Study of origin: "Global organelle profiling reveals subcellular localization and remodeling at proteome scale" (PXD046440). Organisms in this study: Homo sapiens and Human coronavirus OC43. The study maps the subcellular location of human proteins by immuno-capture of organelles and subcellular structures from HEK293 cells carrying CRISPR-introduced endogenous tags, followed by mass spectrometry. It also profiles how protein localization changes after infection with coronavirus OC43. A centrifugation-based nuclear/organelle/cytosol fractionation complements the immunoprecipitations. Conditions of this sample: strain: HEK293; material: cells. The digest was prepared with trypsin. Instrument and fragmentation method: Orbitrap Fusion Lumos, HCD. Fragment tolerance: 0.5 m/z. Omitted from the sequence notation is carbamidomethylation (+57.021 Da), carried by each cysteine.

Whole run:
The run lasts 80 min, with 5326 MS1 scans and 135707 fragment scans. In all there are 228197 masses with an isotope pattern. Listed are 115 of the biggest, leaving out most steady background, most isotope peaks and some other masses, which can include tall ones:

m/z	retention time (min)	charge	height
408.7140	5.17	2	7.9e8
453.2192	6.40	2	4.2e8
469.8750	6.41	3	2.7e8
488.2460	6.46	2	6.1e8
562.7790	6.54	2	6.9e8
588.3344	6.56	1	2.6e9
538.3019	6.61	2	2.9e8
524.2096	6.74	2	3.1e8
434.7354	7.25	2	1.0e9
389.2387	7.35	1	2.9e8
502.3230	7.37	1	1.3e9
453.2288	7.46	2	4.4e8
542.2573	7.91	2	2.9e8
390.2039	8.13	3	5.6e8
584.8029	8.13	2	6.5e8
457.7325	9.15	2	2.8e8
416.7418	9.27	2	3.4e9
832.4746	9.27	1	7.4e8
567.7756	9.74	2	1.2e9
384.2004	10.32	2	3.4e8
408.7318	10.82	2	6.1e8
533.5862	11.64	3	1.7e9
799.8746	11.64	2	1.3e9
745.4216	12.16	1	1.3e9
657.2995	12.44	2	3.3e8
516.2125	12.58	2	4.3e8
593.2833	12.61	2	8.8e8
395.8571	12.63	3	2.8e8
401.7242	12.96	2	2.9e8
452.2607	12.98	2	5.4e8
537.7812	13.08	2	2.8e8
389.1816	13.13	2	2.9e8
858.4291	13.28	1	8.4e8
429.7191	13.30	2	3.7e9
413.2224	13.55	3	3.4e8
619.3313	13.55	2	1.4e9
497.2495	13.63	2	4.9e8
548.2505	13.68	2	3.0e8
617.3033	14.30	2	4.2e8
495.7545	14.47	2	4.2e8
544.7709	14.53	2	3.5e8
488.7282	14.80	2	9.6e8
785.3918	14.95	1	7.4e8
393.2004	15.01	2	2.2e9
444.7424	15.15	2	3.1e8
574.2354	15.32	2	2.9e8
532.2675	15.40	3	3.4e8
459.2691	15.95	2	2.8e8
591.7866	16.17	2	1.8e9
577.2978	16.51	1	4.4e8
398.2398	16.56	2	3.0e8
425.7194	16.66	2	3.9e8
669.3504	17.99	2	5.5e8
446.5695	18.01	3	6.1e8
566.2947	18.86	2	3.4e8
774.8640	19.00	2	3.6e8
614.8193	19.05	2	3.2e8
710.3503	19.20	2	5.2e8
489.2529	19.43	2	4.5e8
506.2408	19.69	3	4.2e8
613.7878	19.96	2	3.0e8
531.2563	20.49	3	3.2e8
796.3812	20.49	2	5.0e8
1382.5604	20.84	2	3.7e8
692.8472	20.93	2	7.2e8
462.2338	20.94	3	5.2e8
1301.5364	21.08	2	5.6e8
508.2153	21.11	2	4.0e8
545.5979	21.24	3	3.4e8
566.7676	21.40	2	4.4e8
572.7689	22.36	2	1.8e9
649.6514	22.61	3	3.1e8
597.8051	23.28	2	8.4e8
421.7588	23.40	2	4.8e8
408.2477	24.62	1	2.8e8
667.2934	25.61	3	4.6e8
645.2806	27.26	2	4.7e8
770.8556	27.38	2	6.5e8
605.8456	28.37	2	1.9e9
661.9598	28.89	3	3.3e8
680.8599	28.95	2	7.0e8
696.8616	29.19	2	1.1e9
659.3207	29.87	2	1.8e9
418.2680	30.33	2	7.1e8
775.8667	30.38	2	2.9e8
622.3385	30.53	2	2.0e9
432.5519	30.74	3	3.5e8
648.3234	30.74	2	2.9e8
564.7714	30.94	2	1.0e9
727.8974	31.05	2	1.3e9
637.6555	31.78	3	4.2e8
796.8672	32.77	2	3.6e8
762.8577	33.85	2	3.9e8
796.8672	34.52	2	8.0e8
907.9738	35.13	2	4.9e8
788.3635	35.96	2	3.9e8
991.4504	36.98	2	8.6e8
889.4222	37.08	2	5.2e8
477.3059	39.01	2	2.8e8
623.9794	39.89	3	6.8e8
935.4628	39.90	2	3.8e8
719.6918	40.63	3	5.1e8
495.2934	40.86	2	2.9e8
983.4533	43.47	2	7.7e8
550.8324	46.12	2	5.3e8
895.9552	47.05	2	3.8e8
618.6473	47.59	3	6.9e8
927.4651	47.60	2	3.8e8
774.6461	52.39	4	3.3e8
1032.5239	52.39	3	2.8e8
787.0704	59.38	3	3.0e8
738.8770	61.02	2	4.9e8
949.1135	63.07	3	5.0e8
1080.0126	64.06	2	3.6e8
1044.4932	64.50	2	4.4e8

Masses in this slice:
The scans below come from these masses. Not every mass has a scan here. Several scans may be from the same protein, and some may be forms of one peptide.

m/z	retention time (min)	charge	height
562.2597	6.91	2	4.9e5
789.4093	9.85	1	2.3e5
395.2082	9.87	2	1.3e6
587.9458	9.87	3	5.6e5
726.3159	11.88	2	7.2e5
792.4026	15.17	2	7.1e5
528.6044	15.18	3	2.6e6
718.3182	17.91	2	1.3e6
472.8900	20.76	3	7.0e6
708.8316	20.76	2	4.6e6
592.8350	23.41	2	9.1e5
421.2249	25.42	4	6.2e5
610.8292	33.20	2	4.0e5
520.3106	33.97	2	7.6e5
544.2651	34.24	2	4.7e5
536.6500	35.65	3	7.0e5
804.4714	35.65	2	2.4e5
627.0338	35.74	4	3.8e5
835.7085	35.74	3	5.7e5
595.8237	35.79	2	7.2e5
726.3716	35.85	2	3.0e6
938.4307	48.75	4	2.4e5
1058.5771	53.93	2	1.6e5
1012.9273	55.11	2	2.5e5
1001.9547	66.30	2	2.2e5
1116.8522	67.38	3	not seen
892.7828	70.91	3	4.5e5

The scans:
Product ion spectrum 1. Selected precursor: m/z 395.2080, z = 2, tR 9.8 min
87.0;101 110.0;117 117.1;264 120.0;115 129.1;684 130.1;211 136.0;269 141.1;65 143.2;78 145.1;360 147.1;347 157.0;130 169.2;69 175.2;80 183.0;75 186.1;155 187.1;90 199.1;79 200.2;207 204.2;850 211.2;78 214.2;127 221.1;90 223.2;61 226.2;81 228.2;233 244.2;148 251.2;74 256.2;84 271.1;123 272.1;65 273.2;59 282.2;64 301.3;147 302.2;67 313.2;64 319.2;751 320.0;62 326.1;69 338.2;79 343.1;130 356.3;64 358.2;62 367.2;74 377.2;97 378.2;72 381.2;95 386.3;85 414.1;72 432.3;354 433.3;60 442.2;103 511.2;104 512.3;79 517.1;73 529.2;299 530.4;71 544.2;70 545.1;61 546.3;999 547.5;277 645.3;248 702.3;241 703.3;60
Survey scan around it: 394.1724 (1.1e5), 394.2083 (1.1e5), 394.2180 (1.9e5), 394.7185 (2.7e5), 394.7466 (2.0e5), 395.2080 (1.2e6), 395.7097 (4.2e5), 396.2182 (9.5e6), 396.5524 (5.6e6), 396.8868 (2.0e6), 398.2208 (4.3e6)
First choice: SGVNLDGK
Assignment confidence: 0.99
Runners-up: -
From: Monofunctional C1-tetrahydrofolate synthase, mitochondrial (MTHFD1L, Q6UB35)
Peak labels:
a2+: 117.1
y1-H2O+: 129.1
b2+: 145.1
y1+: 147.1
y2-H2O+: 186.1
y2+: 204.2
b3+: 244.2
y3+: 319.2
b4+: 358.2
parent-H2O++: 386.3
y4+: 432.3
y4+ 13C: 433.3
y5-NH3+: 529.2
y5-NH3+ 13C: 530.4
y5+: 546.3
y6+: 645.3
y7+: 702.3
y7+ 13C: 703.3

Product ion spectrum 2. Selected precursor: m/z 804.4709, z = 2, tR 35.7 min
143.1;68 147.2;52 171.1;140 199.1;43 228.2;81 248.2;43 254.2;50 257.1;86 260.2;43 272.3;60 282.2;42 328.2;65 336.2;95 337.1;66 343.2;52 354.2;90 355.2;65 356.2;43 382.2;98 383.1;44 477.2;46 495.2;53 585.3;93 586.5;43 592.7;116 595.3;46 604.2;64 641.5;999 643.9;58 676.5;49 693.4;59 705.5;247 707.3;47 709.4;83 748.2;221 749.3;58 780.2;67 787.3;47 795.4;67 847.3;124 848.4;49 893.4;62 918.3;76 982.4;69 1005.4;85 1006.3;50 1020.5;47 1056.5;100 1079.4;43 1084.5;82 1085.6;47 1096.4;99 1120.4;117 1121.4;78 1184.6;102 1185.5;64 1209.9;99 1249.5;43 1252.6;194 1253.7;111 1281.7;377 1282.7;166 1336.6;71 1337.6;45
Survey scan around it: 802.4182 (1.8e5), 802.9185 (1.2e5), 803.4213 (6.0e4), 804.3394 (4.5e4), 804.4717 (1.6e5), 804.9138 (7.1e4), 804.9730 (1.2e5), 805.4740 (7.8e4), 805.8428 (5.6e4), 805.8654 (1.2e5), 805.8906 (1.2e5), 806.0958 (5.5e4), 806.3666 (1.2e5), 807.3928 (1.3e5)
First choice: VVKPPGQDLVVESLK
Assignment confidence: 0.99
Runners-up: -
From: Coiled-coil domain-containing protein 138 (CCDC138, Q96M89)
Peak labels:
y1+: 147.2
a2+: 171.1
b2+: 199.1
y2+: 260.2
y11++: 592.7
y12++: 641.5
y13++: 705.5
y11+: 1184.6
y11+ 13C: 1185.5
y12+: 1281.7
y12+ 13C: 1282.7

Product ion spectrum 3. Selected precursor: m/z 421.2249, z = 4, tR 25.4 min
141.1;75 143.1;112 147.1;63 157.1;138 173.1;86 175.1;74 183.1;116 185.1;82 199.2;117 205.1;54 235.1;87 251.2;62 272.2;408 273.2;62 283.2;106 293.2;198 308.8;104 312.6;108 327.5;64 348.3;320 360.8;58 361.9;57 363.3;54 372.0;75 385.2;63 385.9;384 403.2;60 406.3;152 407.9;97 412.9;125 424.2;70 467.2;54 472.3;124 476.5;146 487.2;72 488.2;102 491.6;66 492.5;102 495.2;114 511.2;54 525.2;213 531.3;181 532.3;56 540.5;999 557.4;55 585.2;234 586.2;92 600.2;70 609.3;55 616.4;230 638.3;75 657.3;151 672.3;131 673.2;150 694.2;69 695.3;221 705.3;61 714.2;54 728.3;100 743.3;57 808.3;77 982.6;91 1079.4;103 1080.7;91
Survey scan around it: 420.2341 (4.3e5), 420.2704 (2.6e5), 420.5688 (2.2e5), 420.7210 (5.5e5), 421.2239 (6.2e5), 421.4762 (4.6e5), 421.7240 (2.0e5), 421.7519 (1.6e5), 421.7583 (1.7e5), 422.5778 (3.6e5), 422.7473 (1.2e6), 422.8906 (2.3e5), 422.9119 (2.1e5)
First choice: AAIPLHPPYHPSEPR
Assignment confidence: 0.99
Runners-up: -
From: Centrosomal protein of 95 kDa (CEP95, Q96GE4)
Peak labels:
b2+: 143.1
y1-H2O+: 157.1
y1+: 175.1
y2+: 272.2
y5++ or b6-H2O++: 293.2
y10+++: 406.3
y12+++: 476.5
y4+: 488.2
y8++: 491.6
y9-H2O++: 531.3
y9++: 540.5
y5+: 585.2
y5+ 13C: 586.2
y12++: 714.2
y8+: 982.6
y9+: 1079.4

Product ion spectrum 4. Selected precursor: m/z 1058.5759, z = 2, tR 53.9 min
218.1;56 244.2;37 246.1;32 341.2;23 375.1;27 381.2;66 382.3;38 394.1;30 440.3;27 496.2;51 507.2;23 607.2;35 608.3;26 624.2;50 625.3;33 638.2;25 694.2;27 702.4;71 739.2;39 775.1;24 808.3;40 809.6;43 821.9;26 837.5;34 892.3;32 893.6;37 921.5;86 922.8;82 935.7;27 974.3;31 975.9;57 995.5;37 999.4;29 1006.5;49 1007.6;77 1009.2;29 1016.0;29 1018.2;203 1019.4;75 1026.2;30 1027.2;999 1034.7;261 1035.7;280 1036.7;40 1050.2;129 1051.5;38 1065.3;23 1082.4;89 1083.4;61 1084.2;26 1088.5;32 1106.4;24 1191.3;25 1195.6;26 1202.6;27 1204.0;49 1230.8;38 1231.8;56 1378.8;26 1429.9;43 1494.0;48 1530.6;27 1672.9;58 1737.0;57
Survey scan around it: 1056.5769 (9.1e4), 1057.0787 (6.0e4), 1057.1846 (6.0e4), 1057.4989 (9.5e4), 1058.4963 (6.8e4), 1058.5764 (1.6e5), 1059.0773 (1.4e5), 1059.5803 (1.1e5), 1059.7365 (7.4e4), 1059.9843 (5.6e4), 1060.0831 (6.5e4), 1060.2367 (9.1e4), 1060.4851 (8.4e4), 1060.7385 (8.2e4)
First choice: RPILQSLLLPVM(ox)DQDYAK
Assignment confidence: 0.99
Runners-up: -
From: ER membrane protein complex subunit 1 (EMC1, Q8N766)
Peak labels:
y2+: 218.1
y3+: 381.2
y4+: 496.2
b5+: 608.3
y5+: 624.2
y6+: 739.2
b7+: 808.3
a8+: 893.6
b8+: 921.5
y16-H2O++: 922.8
b9+: 1034.7
y9+: 1082.4
y9+ 13C: 1083.4
y10+: 1195.6
b11+: 1230.8

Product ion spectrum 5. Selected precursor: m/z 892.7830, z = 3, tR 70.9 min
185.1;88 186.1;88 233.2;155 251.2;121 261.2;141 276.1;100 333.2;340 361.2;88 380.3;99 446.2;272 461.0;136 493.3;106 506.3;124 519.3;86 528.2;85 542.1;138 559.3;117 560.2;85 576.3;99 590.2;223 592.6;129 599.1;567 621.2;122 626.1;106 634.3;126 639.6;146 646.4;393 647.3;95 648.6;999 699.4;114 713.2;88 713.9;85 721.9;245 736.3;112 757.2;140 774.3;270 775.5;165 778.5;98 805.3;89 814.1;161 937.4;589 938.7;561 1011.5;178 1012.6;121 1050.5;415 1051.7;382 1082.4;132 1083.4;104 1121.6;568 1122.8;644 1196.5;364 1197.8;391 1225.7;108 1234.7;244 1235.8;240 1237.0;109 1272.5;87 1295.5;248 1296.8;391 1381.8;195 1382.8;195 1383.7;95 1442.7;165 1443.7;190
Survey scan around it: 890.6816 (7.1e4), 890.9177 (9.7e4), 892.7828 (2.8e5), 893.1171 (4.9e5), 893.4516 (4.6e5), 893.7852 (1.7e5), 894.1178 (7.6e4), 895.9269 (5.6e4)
First choice: IHELQDCDANVFIALYQSILGEK
Assignment confidence: 0.99
Runners-up: -
From: Centrosomal protein of 95 kDa (CEP95, Q96GE4)
Peak labels:
b2-H2O+: 233.2
b2+: 251.2
y2+: 276.1
y3+: 333.2
b3+: 380.3
y4+: 446.2
b4+: 493.3
b8++: 506.3
y5+: 559.3
b10++: 599.1
b5+: 621.2
y6+: 646.4
y6+ 13C: 647.3
b11++: 648.6
b12++: 721.9
b6+: 736.3
y7+: 774.3
b13++: 778.5
b14++: 814.1
y8+: 937.4
b8+: 1011.5
b8+ 13C: 1012.6
y9+: 1050.5
b9+: 1082.4
b9+ 13C: 1083.4
y10+: 1121.6
b10+: 1196.5
y11+: 1234.7
b11+: 1295.5
y12+: 1381.8
y12+ 13C: 1382.8
b12+: 1442.7

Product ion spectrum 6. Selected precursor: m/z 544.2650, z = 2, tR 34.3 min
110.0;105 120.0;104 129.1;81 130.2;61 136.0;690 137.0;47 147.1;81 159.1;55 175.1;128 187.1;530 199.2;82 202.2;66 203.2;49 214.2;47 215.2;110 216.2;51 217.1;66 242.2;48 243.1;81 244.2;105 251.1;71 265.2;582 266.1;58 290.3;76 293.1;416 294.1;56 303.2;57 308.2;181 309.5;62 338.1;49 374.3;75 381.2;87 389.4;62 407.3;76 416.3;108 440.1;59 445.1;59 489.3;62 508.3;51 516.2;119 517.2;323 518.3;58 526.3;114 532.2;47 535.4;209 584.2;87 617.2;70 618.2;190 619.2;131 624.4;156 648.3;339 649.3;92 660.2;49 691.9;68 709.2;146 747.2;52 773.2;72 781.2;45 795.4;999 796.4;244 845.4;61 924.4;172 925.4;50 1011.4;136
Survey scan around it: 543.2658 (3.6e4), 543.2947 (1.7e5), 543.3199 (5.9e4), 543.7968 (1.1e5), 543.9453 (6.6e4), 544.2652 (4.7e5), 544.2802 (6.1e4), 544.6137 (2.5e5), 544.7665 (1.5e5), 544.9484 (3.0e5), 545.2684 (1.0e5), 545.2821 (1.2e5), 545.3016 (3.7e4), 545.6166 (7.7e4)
First choice: YEFMTIQR
Assignment confidence: 0.99
Runners-up: -
From: Coiled-coil domain-containing protein 138 (CCDC138, Q96M89)
Peak labels:
imm(F): 120.0
y1+: 175.1
a2+: 265.2
b2+: 293.1
y2+: 303.2
y3+: 416.3
b3+: 440.1
y4+: 517.2
y4+ 13C: 518.3
parent-H2O++: 535.4
y5+: 648.3
y5+ 13C: 649.3
y6+: 795.4
y6+ 13C: 796.4
y7+: 924.4
y7+ 13C: 925.4

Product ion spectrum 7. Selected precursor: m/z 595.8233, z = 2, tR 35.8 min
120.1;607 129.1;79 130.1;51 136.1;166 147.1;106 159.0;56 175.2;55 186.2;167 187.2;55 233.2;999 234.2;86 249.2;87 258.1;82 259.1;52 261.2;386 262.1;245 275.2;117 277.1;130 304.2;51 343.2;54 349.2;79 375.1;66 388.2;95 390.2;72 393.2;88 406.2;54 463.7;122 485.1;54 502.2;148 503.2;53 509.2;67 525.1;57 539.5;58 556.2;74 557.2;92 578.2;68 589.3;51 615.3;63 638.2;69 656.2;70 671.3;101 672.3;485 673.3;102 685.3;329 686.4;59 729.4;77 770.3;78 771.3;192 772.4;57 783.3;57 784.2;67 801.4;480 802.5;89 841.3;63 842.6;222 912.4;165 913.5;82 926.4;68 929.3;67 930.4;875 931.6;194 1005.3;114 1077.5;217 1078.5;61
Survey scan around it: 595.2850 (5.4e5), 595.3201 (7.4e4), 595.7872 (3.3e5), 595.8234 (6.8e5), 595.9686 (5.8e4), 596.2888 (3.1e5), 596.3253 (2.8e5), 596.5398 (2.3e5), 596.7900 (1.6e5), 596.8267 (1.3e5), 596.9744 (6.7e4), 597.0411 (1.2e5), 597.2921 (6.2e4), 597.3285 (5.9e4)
First choice: LFEEGLNIQK
Assignment confidence: 0.99
Runners-up: -
From: Centrosomal protein of 95 kDa (CEP95, Q96GE4)
Peak labels:
imm(F): 120.1
y1-H2O+: 129.1
y1+: 147.1
a2+: 233.2
y2-NH3+: 258.1
b2+: 261.2
y2+: 275.2
y3+: 388.2
b3+: 390.2
y4+: 502.2
y4+ 13C: 503.2
y9++: 539.5
y5+: 615.3
b6-H2O+: 671.3
y6+: 672.3
y6+ 13C: 673.3
y7+: 801.4
y7+ 13C: 802.5
y8-H2O+: 912.4
y8-H2O+ 13C: 913.5
y8+: 930.4
y8+ 13C: 931.6
y9+: 1077.5
y9+ 13C: 1078.5

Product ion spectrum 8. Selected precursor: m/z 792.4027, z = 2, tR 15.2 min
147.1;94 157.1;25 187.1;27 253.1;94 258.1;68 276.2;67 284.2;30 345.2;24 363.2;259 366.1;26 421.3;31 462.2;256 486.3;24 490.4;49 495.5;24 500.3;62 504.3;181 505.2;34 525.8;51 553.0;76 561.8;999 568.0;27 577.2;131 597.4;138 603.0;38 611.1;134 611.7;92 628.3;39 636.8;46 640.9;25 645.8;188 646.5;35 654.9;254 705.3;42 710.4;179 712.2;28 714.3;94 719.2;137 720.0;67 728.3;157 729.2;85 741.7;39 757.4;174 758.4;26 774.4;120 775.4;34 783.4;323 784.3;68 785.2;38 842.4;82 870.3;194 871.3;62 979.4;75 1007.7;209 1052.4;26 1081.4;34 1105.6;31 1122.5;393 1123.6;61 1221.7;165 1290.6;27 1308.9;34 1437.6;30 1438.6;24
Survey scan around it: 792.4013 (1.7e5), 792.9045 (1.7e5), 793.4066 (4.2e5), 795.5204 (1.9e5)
First choice: RLTEQELHDVSEK
Assignment confidence: 0.99
Runners-up: -
From: Centrosomal protein of 95 kDa (CEP95, Q96GE4)
Peak labels:
y1+: 147.1
b2-NH3+: 253.1
y2-H2O+: 258.1
y2+: 276.2
y3-H2O+: 345.2
y3+: 363.2
y4+: 462.2
b4+: 500.3
b8++: 504.3
b9++: 561.8
y5+: 577.2
b5+: 628.3
b11-H2O++: 645.8
b11++: 654.9
y12-H2O++: 705.3
b12-H2O++: 710.4
y6+: 714.3
b12++: 719.2
b6+: 757.4
b6+ 13C: 758.4
parent-H2O++: 783.4
a7+: 842.4
b7+: 870.3
b7+ 13C: 871.3
a8+: 979.4
b8+: 1007.7
b9-NH3+: 1105.6
b9+: 1122.5
b9+ 13C: 1123.6
b10+: 1221.7
b11-H2O+: 1290.6
b12+: 1437.6
b12+ 13C: 1438.6

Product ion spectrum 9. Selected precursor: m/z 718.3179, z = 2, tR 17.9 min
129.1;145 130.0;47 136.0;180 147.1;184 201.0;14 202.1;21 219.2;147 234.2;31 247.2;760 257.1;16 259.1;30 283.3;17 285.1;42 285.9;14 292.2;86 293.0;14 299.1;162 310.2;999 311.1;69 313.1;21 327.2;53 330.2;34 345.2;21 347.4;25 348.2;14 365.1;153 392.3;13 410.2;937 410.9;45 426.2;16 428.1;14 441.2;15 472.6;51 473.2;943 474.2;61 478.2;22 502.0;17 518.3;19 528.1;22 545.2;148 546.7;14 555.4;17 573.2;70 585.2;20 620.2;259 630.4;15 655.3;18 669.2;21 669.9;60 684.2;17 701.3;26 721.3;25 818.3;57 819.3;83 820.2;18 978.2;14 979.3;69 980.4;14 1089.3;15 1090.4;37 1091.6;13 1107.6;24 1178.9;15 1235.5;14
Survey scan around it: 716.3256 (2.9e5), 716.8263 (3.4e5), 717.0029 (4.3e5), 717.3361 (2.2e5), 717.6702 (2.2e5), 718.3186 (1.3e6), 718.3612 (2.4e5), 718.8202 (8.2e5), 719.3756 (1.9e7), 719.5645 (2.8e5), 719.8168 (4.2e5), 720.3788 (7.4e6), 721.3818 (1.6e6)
First choice: SNGAQCPNEMLSK
Assignment confidence: 0.98
Runners-up: -
From: Centrosomal protein of 95 kDa (CEP95, Q96GE4)
Peak labels:
y1-H2O+: 129.1
y1+: 147.1
b2+: 202.1
y2+: 234.2
b3+: 259.1
b4-NH3+: 313.1
y3+: 347.4
y7++: 410.2
y4+: 478.2
y6+: 721.3
y7+: 818.3

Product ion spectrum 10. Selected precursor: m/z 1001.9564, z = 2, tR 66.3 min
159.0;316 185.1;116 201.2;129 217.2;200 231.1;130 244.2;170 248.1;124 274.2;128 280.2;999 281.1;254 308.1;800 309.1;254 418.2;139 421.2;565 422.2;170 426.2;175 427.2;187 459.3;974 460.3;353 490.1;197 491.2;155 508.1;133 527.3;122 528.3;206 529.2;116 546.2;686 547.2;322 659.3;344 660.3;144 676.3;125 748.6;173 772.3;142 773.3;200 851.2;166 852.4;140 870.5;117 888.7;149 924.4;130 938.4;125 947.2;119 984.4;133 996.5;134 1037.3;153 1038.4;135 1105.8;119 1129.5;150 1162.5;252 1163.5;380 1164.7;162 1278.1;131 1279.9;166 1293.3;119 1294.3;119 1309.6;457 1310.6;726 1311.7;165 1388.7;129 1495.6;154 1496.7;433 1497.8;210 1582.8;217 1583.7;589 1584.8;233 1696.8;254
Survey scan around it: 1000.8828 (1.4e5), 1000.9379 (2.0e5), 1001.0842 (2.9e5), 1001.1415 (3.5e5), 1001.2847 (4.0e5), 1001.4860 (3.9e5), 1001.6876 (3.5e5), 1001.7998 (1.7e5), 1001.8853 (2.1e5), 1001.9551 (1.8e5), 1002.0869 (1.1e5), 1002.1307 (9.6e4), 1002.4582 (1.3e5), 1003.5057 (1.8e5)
First choice: CFLSWFCDDILSPNTK
Assignment confidence: 0.99
Runners-up: -
From: DNA dC->dU-editing enzyme APOBEC-3C (APOBEC3C, Q9NRW3)
Peak labels:
imm(W): 159.0
y2-NH3+: 231.1
y2+: 248.1
a2+: 280.2
b2+: 308.1
b3+: 421.2
b3+ 13C: 422.2
y4+: 459.3
y4+ 13C: 460.3
b4-H2O+: 490.1
b4+: 508.1
y5-H2O+: 528.3
y5+: 546.2
y5+ 13C: 547.2
y6+: 659.3
y6+ 13C: 660.3
b5-H2O+: 676.3
y12++: 748.6
y8-NH3+: 870.5
y10+: 1162.5
y11+: 1309.6
y12+: 1495.6
y13+: 1582.8

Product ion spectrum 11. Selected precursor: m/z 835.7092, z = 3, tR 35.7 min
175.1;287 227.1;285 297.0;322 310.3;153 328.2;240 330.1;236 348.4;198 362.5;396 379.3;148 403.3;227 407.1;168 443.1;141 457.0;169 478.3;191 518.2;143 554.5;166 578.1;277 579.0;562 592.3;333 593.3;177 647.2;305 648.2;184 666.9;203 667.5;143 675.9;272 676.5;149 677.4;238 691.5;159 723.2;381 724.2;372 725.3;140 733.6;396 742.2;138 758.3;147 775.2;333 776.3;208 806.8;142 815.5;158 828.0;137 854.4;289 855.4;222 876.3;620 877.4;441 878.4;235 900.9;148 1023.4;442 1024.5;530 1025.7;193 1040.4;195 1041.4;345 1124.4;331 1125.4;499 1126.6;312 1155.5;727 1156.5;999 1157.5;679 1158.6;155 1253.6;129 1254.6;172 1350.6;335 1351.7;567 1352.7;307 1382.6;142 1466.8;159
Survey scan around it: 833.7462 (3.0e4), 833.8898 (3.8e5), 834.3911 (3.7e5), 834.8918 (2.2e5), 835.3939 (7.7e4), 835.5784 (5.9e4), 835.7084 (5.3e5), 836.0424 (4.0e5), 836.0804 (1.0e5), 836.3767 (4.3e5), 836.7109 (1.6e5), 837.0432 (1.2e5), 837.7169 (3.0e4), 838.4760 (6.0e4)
First choice: RHLANMMGEDPETFTQEDIDR
Assignment confidence: 0.99
Runners-up: -
From: Small ribosomal subunit protein uS9m (MRPS9, P82933)
Peak labels:
y1+: 175.1
y3+: 403.3
b3+: 407.1
b4+: 478.3
y4+: 518.2
b10++: 578.1
b5+: 592.3
y5+: 647.2
y11-H2O++: 666.9
y11++: 675.9
b12++: 691.5
b6+: 723.2
y12++: 733.6
b13++: 742.2
y6-NH3+: 758.3
y6+: 775.2
y6+ 13C: 776.3
b14-NH3++ or b14-H2O++: 806.8
b14++: 815.5
b7+: 854.4
y7+: 876.3
y7+ 13C: 877.4
y8+: 1023.4
b9+: 1040.4
y9+: 1124.4
b10+: 1155.5
y10+: 1253.6
y11+: 1350.6

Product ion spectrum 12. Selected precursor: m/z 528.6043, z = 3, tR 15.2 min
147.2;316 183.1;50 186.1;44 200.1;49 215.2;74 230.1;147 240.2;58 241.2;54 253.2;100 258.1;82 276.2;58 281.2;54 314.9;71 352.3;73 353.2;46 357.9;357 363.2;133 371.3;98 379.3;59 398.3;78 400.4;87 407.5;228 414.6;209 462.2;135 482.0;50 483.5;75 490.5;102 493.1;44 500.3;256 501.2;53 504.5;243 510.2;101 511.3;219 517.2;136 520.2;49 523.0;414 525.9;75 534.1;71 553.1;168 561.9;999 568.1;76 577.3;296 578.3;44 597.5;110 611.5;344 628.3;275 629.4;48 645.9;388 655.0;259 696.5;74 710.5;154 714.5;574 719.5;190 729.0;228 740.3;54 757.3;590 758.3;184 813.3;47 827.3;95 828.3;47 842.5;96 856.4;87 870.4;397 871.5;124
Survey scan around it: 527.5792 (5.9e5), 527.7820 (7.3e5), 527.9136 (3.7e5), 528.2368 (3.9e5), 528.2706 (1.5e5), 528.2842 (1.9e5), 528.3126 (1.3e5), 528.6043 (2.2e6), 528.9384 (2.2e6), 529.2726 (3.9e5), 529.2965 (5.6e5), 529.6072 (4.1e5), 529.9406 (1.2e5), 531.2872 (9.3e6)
The same neutral mass as scan 8, at another charge and at about the same time. Recurring here: scan 8's b9++, b11++, b12++, y1+, y2+, y3+, y4+ and y5+.
First choice: RLTEQELHDVSEK
Assignment confidence: 0.99
Runners-up: -
From: Centrosomal protein of 95 kDa (CEP95, Q96GE4)
Peak labels:
y1+: 147.2
b3++: 186.1
b2-NH3+: 253.2
y2-H2O+: 258.1
y2+: 276.2
y6++: 357.9
y3+: 363.2
b3+: 371.3
b6++: 379.3
y7++: 414.6
y4+: 462.2
b4+: 500.3
b4+ 13C: 501.2
b8++: 504.5
b9++: 561.9
y5+: 577.3
y5+ 13C: 578.3
b10++: 611.5
b5+: 628.3
b5+ 13C: 629.4
b11-H2O++: 645.9
b11++: 655.0
b12-H2O++: 710.5
y12++: 714.5
b12++: 719.5
b6+: 757.3
b6+ 13C: 758.3
y7+: 827.3
y7+ 13C: 828.3
b7+: 870.4
b7+ 13C: 871.5

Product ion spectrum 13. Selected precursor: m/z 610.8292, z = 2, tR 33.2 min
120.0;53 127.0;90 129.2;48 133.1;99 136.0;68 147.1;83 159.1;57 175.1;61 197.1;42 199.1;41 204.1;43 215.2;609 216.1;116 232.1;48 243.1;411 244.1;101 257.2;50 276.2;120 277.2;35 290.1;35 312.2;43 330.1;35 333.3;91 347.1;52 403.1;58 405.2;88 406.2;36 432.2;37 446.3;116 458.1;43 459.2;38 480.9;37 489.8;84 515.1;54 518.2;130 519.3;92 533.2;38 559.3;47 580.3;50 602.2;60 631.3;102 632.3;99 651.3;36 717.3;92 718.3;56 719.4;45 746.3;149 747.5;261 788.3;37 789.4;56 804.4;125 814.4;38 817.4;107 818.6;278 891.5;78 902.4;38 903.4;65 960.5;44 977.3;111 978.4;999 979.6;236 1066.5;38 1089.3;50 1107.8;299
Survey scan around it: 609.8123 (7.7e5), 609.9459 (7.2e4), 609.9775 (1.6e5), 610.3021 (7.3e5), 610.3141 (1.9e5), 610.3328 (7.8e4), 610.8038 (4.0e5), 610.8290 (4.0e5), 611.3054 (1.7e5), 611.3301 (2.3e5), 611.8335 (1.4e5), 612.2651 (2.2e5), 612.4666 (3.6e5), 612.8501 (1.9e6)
First choice: IESSSGTILWK
Assignment confidence: 0.99
Runners-up: -
From: ER membrane protein complex subunit 1 (EMC1, Q8N766)
Peak labels:
y1-H2O+: 129.2
y1+: 147.1
imm(W): 159.1
a2+: 215.2
b2+: 243.1
b3-H2O+: 312.2
b3+: 330.1
y2+: 333.3
y3+: 446.3
y9++: 489.8
a6+: 533.2
y4+: 559.3
y6+: 717.3
y6+ 13C: 718.3
a8+: 747.5
y7+: 804.4
y8+: 891.5
y9-H2O+: 960.5
y9+: 978.4
y9+ 13C: 979.6
y10+: 1107.8

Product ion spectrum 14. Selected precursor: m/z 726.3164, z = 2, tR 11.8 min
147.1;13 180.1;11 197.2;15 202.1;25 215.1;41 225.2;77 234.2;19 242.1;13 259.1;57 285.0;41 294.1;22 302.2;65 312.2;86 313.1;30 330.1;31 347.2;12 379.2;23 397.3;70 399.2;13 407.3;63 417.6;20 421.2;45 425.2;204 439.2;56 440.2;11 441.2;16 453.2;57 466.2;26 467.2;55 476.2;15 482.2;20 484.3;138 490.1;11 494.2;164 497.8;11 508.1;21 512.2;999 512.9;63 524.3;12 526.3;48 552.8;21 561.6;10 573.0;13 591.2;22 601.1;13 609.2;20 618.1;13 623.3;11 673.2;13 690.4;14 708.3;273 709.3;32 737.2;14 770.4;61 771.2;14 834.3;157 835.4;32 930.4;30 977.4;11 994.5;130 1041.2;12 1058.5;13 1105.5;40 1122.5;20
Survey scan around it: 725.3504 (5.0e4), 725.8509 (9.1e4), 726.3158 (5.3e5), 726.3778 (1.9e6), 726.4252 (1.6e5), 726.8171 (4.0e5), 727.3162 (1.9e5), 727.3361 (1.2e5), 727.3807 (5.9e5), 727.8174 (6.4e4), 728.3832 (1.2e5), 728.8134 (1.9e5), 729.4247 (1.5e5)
Against scan 9, this peptide measures about 16.00 Da heavier. Shared peaks include that scan's b2+ and b3+. Moved by the same mass: scan 9's y4+ to 494.2, y7+ to 834.3.
First choice: SNGAQCPNEM(ox)LSK
Assignment confidence: 0.99
Runners-up: -
From: Centrosomal protein of 95 kDa (CEP95, Q96GE4)
Peak labels:
b2+: 202.1
b3+: 259.1
a4+: 302.2
b4-H2O+: 312.2
y7++: 417.6
y4+: 494.2
y7+: 834.3
y7+ 13C: 835.4
a9+: 930.4
y8+: 994.5

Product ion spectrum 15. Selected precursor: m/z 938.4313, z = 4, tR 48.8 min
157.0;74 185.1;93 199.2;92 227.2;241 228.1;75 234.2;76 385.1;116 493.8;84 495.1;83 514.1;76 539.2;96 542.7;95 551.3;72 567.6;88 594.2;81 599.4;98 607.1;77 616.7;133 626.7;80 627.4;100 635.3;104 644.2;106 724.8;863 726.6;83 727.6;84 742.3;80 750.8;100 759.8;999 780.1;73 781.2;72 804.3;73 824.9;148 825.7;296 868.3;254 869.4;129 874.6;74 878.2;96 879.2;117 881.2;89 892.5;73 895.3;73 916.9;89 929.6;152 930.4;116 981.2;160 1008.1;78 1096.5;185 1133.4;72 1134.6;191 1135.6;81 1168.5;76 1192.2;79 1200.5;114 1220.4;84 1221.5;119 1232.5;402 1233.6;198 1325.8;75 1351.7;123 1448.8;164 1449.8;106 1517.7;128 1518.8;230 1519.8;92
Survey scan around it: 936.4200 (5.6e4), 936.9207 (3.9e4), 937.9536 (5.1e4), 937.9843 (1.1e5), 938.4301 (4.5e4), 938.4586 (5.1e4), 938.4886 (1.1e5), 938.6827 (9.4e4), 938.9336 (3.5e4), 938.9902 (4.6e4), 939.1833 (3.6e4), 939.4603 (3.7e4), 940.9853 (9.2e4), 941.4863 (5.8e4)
First choice: EYLHSSHCSPAVNSTGEHTEFSGDLDDGLFLISK picked at isotope +1
Assignment confidence: 0.75
Runners-up: EYLHSSHCSPAVN(deam)STGEHTEFSGDLDDGLFLISK - 0.05; another sequence or form - 0.20
From: Centrosomal protein of 95 kDa (CEP95, Q96GE4), if the peptide is right
Peak labels under the best match:
y2+: 234.2
b9++: 551.3
b11++: 635.3
b20+++ or b13++: 742.3
y8-H2O+: 874.6
y16++: 879.2
y8+: 892.5
y21++: 1134.6
b22-H2O++: 1220.4
y23-H2O++ or y23-NH3++: 1232.5
y27++: 1448.8

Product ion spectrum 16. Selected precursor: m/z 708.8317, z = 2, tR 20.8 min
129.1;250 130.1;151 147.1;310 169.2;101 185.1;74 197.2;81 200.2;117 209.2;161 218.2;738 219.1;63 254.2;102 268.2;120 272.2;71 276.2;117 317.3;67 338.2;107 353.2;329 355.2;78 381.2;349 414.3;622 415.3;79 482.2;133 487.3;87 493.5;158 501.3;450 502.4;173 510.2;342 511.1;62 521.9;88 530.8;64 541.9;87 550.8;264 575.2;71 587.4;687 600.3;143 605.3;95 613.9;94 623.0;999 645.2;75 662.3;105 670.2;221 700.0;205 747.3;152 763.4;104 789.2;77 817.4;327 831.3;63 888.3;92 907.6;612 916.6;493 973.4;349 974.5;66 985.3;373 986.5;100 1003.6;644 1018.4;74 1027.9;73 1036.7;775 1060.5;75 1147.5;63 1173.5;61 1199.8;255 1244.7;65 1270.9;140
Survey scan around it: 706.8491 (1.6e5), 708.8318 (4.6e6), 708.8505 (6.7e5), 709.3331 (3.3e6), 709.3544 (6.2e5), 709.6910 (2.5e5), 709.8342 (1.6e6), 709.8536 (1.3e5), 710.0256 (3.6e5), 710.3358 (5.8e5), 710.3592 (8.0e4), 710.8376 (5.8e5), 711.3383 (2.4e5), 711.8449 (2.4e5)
First choice: GDAHECFVSPVAK
Assignment confidence: 0.99
Runners-up: -
From: Monofunctional C1-tetrahydrofolate synthase, mitochondrial (MTHFD1L, Q6UB35)
Peak labels:
y1-H2O+: 129.1
y1+: 147.1
y2-H2O+: 200.2
y2+: 218.2
y3+: 317.3
a4+: 353.2
b4+: 381.2
y4+: 414.3
y4+ 13C: 415.3
a5+: 482.2
y5+: 501.3
y5+ 13C: 502.4
b5+: 510.2
b5+ 13C: 511.1
b10++: 550.8
y10++: 587.4
y6+: 600.3
y11-H2O++: 613.9
y11++: 623.0
b6+: 670.2
parent-H2O++: 700.0
y7+: 747.3
b7+: 817.4
a8+: 888.3
y8+: 907.6
b8+: 916.6
b9+: 1003.6
y9-H2O+: 1018.4
y9+: 1036.7
y10+: 1173.5
b11+: 1199.8
y11+: 1244.7

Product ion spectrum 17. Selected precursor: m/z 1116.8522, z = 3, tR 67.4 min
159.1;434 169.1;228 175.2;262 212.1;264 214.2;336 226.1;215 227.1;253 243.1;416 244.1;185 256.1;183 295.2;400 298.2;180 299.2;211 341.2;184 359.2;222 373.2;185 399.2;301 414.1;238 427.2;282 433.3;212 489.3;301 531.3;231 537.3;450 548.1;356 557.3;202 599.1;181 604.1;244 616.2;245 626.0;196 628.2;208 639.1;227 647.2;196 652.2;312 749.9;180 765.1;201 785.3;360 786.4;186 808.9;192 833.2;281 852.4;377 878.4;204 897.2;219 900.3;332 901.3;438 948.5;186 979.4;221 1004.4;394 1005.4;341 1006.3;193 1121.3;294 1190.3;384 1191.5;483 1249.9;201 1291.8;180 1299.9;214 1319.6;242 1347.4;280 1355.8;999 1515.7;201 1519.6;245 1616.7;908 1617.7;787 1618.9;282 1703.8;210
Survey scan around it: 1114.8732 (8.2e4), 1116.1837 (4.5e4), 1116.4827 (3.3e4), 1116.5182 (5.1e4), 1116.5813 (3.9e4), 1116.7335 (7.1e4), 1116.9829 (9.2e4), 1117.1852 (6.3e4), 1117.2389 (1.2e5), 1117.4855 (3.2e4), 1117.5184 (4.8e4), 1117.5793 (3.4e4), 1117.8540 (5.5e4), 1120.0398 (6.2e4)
First choice: FM(ox)QTDPNWANFLYDASSHQVTLLDFGASR picked at isotope +1
Assignment confidence: 0.85
Runners-up: another sequence or form - 0.15
From: Atypical kinase COQ8B, mitochondrial (COQ8B, Q96D53)
Peak labels:
imm(W): 159.1
y1+: 175.2
b2+: 295.2
y4-NH3+: 373.2
y5+: 537.3
y11++: 604.1
b5+: 639.1
y6+: 652.2
b7-NH3+: 833.2
y16++: 852.4
y8+: 878.4
y9+: 979.4
y20++: 1121.3
y22++: 1249.9
y16+: 1703.8

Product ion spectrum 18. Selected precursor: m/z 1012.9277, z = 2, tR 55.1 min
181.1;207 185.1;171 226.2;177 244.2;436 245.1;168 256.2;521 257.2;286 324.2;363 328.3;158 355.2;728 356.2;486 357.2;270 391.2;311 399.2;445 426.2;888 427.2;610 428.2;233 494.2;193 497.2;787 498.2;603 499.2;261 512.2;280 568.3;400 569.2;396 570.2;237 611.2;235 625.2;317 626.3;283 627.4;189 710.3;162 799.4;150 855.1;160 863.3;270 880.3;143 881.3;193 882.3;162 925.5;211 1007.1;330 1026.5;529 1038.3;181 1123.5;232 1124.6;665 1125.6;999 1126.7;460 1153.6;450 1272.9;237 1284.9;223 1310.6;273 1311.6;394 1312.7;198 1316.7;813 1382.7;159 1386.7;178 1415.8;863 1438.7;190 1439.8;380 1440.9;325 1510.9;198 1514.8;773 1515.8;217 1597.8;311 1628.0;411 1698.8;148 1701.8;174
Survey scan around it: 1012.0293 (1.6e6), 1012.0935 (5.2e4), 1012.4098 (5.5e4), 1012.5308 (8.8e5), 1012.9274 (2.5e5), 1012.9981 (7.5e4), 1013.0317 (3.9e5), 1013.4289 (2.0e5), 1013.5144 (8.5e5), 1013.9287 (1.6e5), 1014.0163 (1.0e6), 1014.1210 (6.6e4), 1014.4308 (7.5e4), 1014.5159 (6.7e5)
First choice: YCWENFVYNDNEPFK
Assignment confidence: 0.85
Runners-up: another sequence or form - 0.15
From: DNA dC->dU-editing enzyme APOBEC-3C (APOBEC3C, Q9NRW3)
Peak labels:
b2+: 324.2
y3+: 391.2
a4+: 611.2
y7+: 863.3
y8+: 1026.5
y9+: 1125.6
y9+ 13C: 1126.7
y11+: 1386.7
y13+: 1701.8

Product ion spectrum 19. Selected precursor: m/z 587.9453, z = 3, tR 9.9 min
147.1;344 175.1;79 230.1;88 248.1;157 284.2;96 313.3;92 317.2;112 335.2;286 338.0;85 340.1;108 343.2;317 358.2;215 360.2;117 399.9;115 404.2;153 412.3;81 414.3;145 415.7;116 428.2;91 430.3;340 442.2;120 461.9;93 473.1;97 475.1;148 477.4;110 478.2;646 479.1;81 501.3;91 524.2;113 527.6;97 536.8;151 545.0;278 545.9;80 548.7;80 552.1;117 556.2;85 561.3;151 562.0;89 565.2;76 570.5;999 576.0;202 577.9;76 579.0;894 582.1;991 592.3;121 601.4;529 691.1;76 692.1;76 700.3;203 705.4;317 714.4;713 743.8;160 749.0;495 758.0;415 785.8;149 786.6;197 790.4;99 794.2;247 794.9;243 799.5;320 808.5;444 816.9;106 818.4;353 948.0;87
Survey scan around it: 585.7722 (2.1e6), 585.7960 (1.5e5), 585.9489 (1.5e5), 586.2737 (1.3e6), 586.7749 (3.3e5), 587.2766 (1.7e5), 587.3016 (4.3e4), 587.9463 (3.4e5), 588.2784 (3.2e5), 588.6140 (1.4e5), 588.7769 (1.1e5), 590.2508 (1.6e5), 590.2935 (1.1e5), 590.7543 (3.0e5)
First choice: ESDRGERLEEPESTK
Assignment confidence: 0.99
Runners-up: -
From: Centrosomal protein of 95 kDa (CEP95, Q96GE4)
Peak labels:
y1+: 147.1
y2-H2O+: 230.1
y2+: 248.1
y3-H2O+: 317.2
y3+: 335.2
b6++: 338.0
b7++: 415.7
b9++: 536.8
y5+: 561.3
parent-H2O+++: 582.1
b10++: 601.4
b12-H2O++: 705.4
b12++: 714.4
b13-H2O++: 749.0
b13++: 758.0
b14-H2O++: 799.5
b14++: 808.5
y14++: 816.9

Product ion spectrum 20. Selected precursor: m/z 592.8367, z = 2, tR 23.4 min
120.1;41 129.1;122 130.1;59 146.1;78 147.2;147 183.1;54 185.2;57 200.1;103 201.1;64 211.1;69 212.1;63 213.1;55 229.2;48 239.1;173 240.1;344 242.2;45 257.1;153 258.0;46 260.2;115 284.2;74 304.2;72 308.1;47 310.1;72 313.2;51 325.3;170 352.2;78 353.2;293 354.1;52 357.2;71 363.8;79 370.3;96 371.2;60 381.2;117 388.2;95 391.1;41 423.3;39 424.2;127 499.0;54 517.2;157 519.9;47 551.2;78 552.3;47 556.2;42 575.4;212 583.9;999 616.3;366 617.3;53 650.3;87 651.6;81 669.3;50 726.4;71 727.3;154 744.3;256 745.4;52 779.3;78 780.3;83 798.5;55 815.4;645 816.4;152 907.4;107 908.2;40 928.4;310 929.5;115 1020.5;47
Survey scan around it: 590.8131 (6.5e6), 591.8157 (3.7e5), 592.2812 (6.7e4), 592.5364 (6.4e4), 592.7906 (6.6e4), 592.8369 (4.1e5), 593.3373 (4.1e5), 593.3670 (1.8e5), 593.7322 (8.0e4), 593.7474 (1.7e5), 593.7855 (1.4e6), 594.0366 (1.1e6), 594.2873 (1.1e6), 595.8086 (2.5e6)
First choice: QQIAQVEQLK
Assignment confidence: 0.99
Runners-up: -
From: Centrosomal protein of 95 kDa (CEP95, Q96GE4)
Peak labels:
y1-H2O+: 129.1
y1+: 147.2
a2+: 229.2
b2-H2O+: 239.1
b2-NH3+: 240.1
y2-H2O+: 242.2
b2+: 257.1
y2+: 260.2
b3-H2O+: 352.2
b3-NH3+: 353.2
b3-NH3+ 13C: 354.1
b3+: 370.3
y3+: 388.2
b4-H2O+: 423.3
b4-NH3+: 424.2
y4+: 517.2
b5-H2O+: 551.2
parent-H2O++: 583.9
y5+: 616.3
y5+ 13C: 617.3
b6-H2O+: 650.3
y6-H2O+: 726.4
y6-NH3+: 727.3
y6+: 744.3
y6+ 13C: 745.4
b7-H2O+: 779.3
b7-NH3+: 780.3
y7-NH3+: 798.5
y7+: 815.4
y7+ 13C: 816.4
b8-H2O+: 907.4
b8-H2O+ 13C: 908.2
y8+: 928.4
y8+ 13C: 929.5
b9-H2O+: 1020.5

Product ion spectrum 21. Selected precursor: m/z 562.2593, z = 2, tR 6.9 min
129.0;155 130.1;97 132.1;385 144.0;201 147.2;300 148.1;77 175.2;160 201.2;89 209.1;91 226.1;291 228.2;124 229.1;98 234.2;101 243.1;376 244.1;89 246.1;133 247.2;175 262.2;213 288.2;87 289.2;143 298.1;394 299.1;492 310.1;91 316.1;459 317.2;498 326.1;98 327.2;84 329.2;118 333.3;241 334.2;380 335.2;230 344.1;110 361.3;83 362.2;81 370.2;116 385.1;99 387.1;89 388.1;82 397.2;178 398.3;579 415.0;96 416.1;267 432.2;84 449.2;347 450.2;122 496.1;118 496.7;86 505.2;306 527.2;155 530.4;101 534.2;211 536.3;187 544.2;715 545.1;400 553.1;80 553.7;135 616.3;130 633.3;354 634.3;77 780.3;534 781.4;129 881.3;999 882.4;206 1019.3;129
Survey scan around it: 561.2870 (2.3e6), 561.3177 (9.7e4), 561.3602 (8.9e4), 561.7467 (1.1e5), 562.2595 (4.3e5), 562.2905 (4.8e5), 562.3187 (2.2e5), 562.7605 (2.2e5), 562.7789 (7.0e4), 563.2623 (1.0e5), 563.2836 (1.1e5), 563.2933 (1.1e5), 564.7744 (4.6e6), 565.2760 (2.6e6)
First choice: NQTFQNESR
Assignment confidence: 0.99
Runners-up: -
From: M-phase phosphoprotein 9 (MPHOSPH9, Q99550)
Peak labels:
y1+: 175.2
b2-NH3+: 226.1
b2+: 243.1
y2+: 262.2
a3+: 316.1
y5++: 317.2
b3-H2O+: 326.1
b3+: 344.1
y4+: 505.2
parent-H2O++: 553.1
y5-NH3+: 616.3
y5+: 633.3
y5+ 13C: 634.3
y6+: 780.3
y6+ 13C: 781.4
y7+: 881.3
y7+ 13C: 882.4

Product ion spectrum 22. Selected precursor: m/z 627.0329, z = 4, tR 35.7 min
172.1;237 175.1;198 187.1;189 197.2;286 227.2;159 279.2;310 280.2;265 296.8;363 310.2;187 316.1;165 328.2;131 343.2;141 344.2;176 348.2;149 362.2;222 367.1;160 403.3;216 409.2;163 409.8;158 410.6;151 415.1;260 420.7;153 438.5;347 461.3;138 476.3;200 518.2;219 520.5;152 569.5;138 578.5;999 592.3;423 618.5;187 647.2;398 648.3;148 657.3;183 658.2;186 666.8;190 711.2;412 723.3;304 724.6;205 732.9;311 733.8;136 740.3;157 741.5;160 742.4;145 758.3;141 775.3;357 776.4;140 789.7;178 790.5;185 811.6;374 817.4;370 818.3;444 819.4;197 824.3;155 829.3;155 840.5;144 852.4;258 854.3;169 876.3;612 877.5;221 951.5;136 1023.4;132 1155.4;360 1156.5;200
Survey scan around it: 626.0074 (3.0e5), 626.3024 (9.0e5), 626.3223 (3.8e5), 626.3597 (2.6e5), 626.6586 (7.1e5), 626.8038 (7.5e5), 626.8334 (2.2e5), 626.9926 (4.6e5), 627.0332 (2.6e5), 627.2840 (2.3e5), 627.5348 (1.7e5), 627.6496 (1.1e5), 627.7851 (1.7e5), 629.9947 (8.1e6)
The same neutral mass as scan 11, in a different charge state and at about the same time. Recurring here: scan 11's b10++, y1+, y3+, y4+, y5+, y6+, y7+ and y8+.
First choice: RHLANMMGEDPETFTQEDIDR
Assignment confidence: 0.99
Runners-up: -
From: Small ribosomal subunit protein uS9m (MRPS9, P82933)
Peak labels:
y1+: 175.1
b5++: 296.8
b6++: 362.2
y3+: 403.3
y4+: 518.2
b10++: 578.5
b5+: 592.3
y5+: 647.2
y5+ 13C: 648.3
b6+: 723.3
y6-NH3+: 758.3
y6+: 775.3
y6+ 13C: 776.4
b7+: 854.3
y7+: 876.3
y8+: 1023.4
b10+: 1155.4
b10+ 13C: 1156.5

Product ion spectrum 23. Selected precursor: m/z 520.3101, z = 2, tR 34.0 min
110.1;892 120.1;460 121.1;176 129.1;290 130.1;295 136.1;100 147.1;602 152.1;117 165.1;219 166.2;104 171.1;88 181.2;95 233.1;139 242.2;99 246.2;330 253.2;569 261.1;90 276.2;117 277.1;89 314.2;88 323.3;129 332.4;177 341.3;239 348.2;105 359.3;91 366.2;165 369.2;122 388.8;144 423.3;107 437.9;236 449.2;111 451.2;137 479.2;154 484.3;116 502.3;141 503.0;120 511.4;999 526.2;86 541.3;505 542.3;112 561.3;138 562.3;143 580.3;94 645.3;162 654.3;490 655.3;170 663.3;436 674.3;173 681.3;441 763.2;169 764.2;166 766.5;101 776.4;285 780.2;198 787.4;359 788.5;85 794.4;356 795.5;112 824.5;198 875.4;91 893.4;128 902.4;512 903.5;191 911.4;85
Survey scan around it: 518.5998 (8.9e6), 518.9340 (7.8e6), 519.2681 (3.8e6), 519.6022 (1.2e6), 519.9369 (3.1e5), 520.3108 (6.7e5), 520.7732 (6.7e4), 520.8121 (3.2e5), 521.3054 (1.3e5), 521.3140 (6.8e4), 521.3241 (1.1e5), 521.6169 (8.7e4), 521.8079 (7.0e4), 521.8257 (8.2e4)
First choice: HDLLTTLVK
Assignment confidence: 0.99
Runners-up: -
From: Centrosomal protein of 95 kDa (CEP95, Q96GE4)
Peak labels:
y1+: 147.1
y2+: 246.2
b2+: 253.2
y3-H2O+ or b6++: 341.3
b3-H2O+: 348.2
y3+: 359.3
b3+: 366.2
b4+: 479.2
parent-H2O++: 511.4
y5+: 561.3
b5-H2O+: 562.3
b5+: 580.3
b6-H2O+: 663.3
y6+: 674.3
b6+: 681.3
b7-H2O+: 776.4
y7+: 787.4
y7+ 13C: 788.5
b7+: 794.4
b7+ 13C: 795.5
b8-H2O+: 875.4
b8+: 893.4
y8+: 902.4
y8+ 13C: 903.5

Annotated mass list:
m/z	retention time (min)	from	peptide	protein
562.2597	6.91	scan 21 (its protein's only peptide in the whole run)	NQTFQNESR	MPHOSPH9 (rests on one peptide)
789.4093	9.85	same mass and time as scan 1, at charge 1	SGVNLDGK	MTHFD1L
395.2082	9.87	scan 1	SGVNLDGK	MTHFD1L
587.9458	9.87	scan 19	ESDRGERLEEPESTK	CEP95
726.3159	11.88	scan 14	SNGAQCPNEM(ox)LSK	CEP95
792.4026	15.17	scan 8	RLTEQELHDVSEK	CEP95
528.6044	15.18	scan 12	RLTEQELHDVSEK	CEP95
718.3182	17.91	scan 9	SNGAQCPNEMLSK	CEP95
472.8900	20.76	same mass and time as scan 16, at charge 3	GDAHECFVSPVAK	MTHFD1L
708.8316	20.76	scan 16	GDAHECFVSPVAK	MTHFD1L
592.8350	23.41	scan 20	QQIAQVEQLK	CEP95
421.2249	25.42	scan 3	AAIPLHPPYHPSEPR	CEP95
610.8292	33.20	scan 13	IESSSGTILWK	EMC1
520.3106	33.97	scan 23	HDLLTTLVK	CEP95
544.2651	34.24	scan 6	YEFMTIQR	CCDC138
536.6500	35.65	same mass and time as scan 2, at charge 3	VVKPPGQDLVVESLK	CCDC138
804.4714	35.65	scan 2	VVKPPGQDLVVESLK	CCDC138
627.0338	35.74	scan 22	RHLANMMGEDPETFTQEDIDR	MRPS9
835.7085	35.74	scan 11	RHLANMMGEDPETFTQEDIDR	MRPS9
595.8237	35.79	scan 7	LFEEGLNIQK	CEP95
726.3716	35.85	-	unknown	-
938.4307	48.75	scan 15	EYLHSSHCSPAVNSTGEHTEFSGDLDDGLFLISK picked at isotope +1 (uncertain)	CEP95, if the peptide is right
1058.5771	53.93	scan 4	RPILQSLLLPVM(ox)DQDYAK	EMC1
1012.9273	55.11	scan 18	YCWENFVYNDNEPFK	APOBEC3C
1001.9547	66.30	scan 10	CFLSWFCDDILSPNTK	APOBEC3C
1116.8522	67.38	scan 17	FM(ox)QTDPNWANFLYDASSHQVTLLDFGASR picked at isotope +1	COQ8B
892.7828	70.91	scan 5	IHELQDCDANVFIALYQSILGEK	CEP95

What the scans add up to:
- Scans 1 and 16: 2 peptides of Monofunctional C1-tetrahydrofolate synthase, mitochondrial (MTHFD1L, Q6UB35). These scans cover residues 193-205 and 214-221 of its 978 residues.
- Scans 2 and 6: 2 peptides of Coiled-coil domain-containing protein 138 (CCDC138, Q96M89). These scans cover residues 5-19 and 314-321 of its 665 residues.
- Scans 3, 5, 7, 8, 9, 12, 14, 19, 20 and 23: 8 peptides of Centrosomal protein of 95 kDa (CEP95, Q96GE4). These scans cover residues 25-47, 131-145, 195-207, 259-273, 362-374, 589-598, 622-630 and 695-704 of its 821 residues. Scan 15 may belong here too.
- Scans 4 and 13: 2 peptides of ER membrane protein complex subunit 1 (EMC1, Q8N766). These scans cover residues 548-558 and 621-638 of its 993 residues.
- Scans 10 and 18: 2 peptides of DNA dC->dU-editing enzyme APOBEC-3C (APOBEC3C, Q9NRW3). These scans cover residues 70-85 and 155-169 of its 190 residues.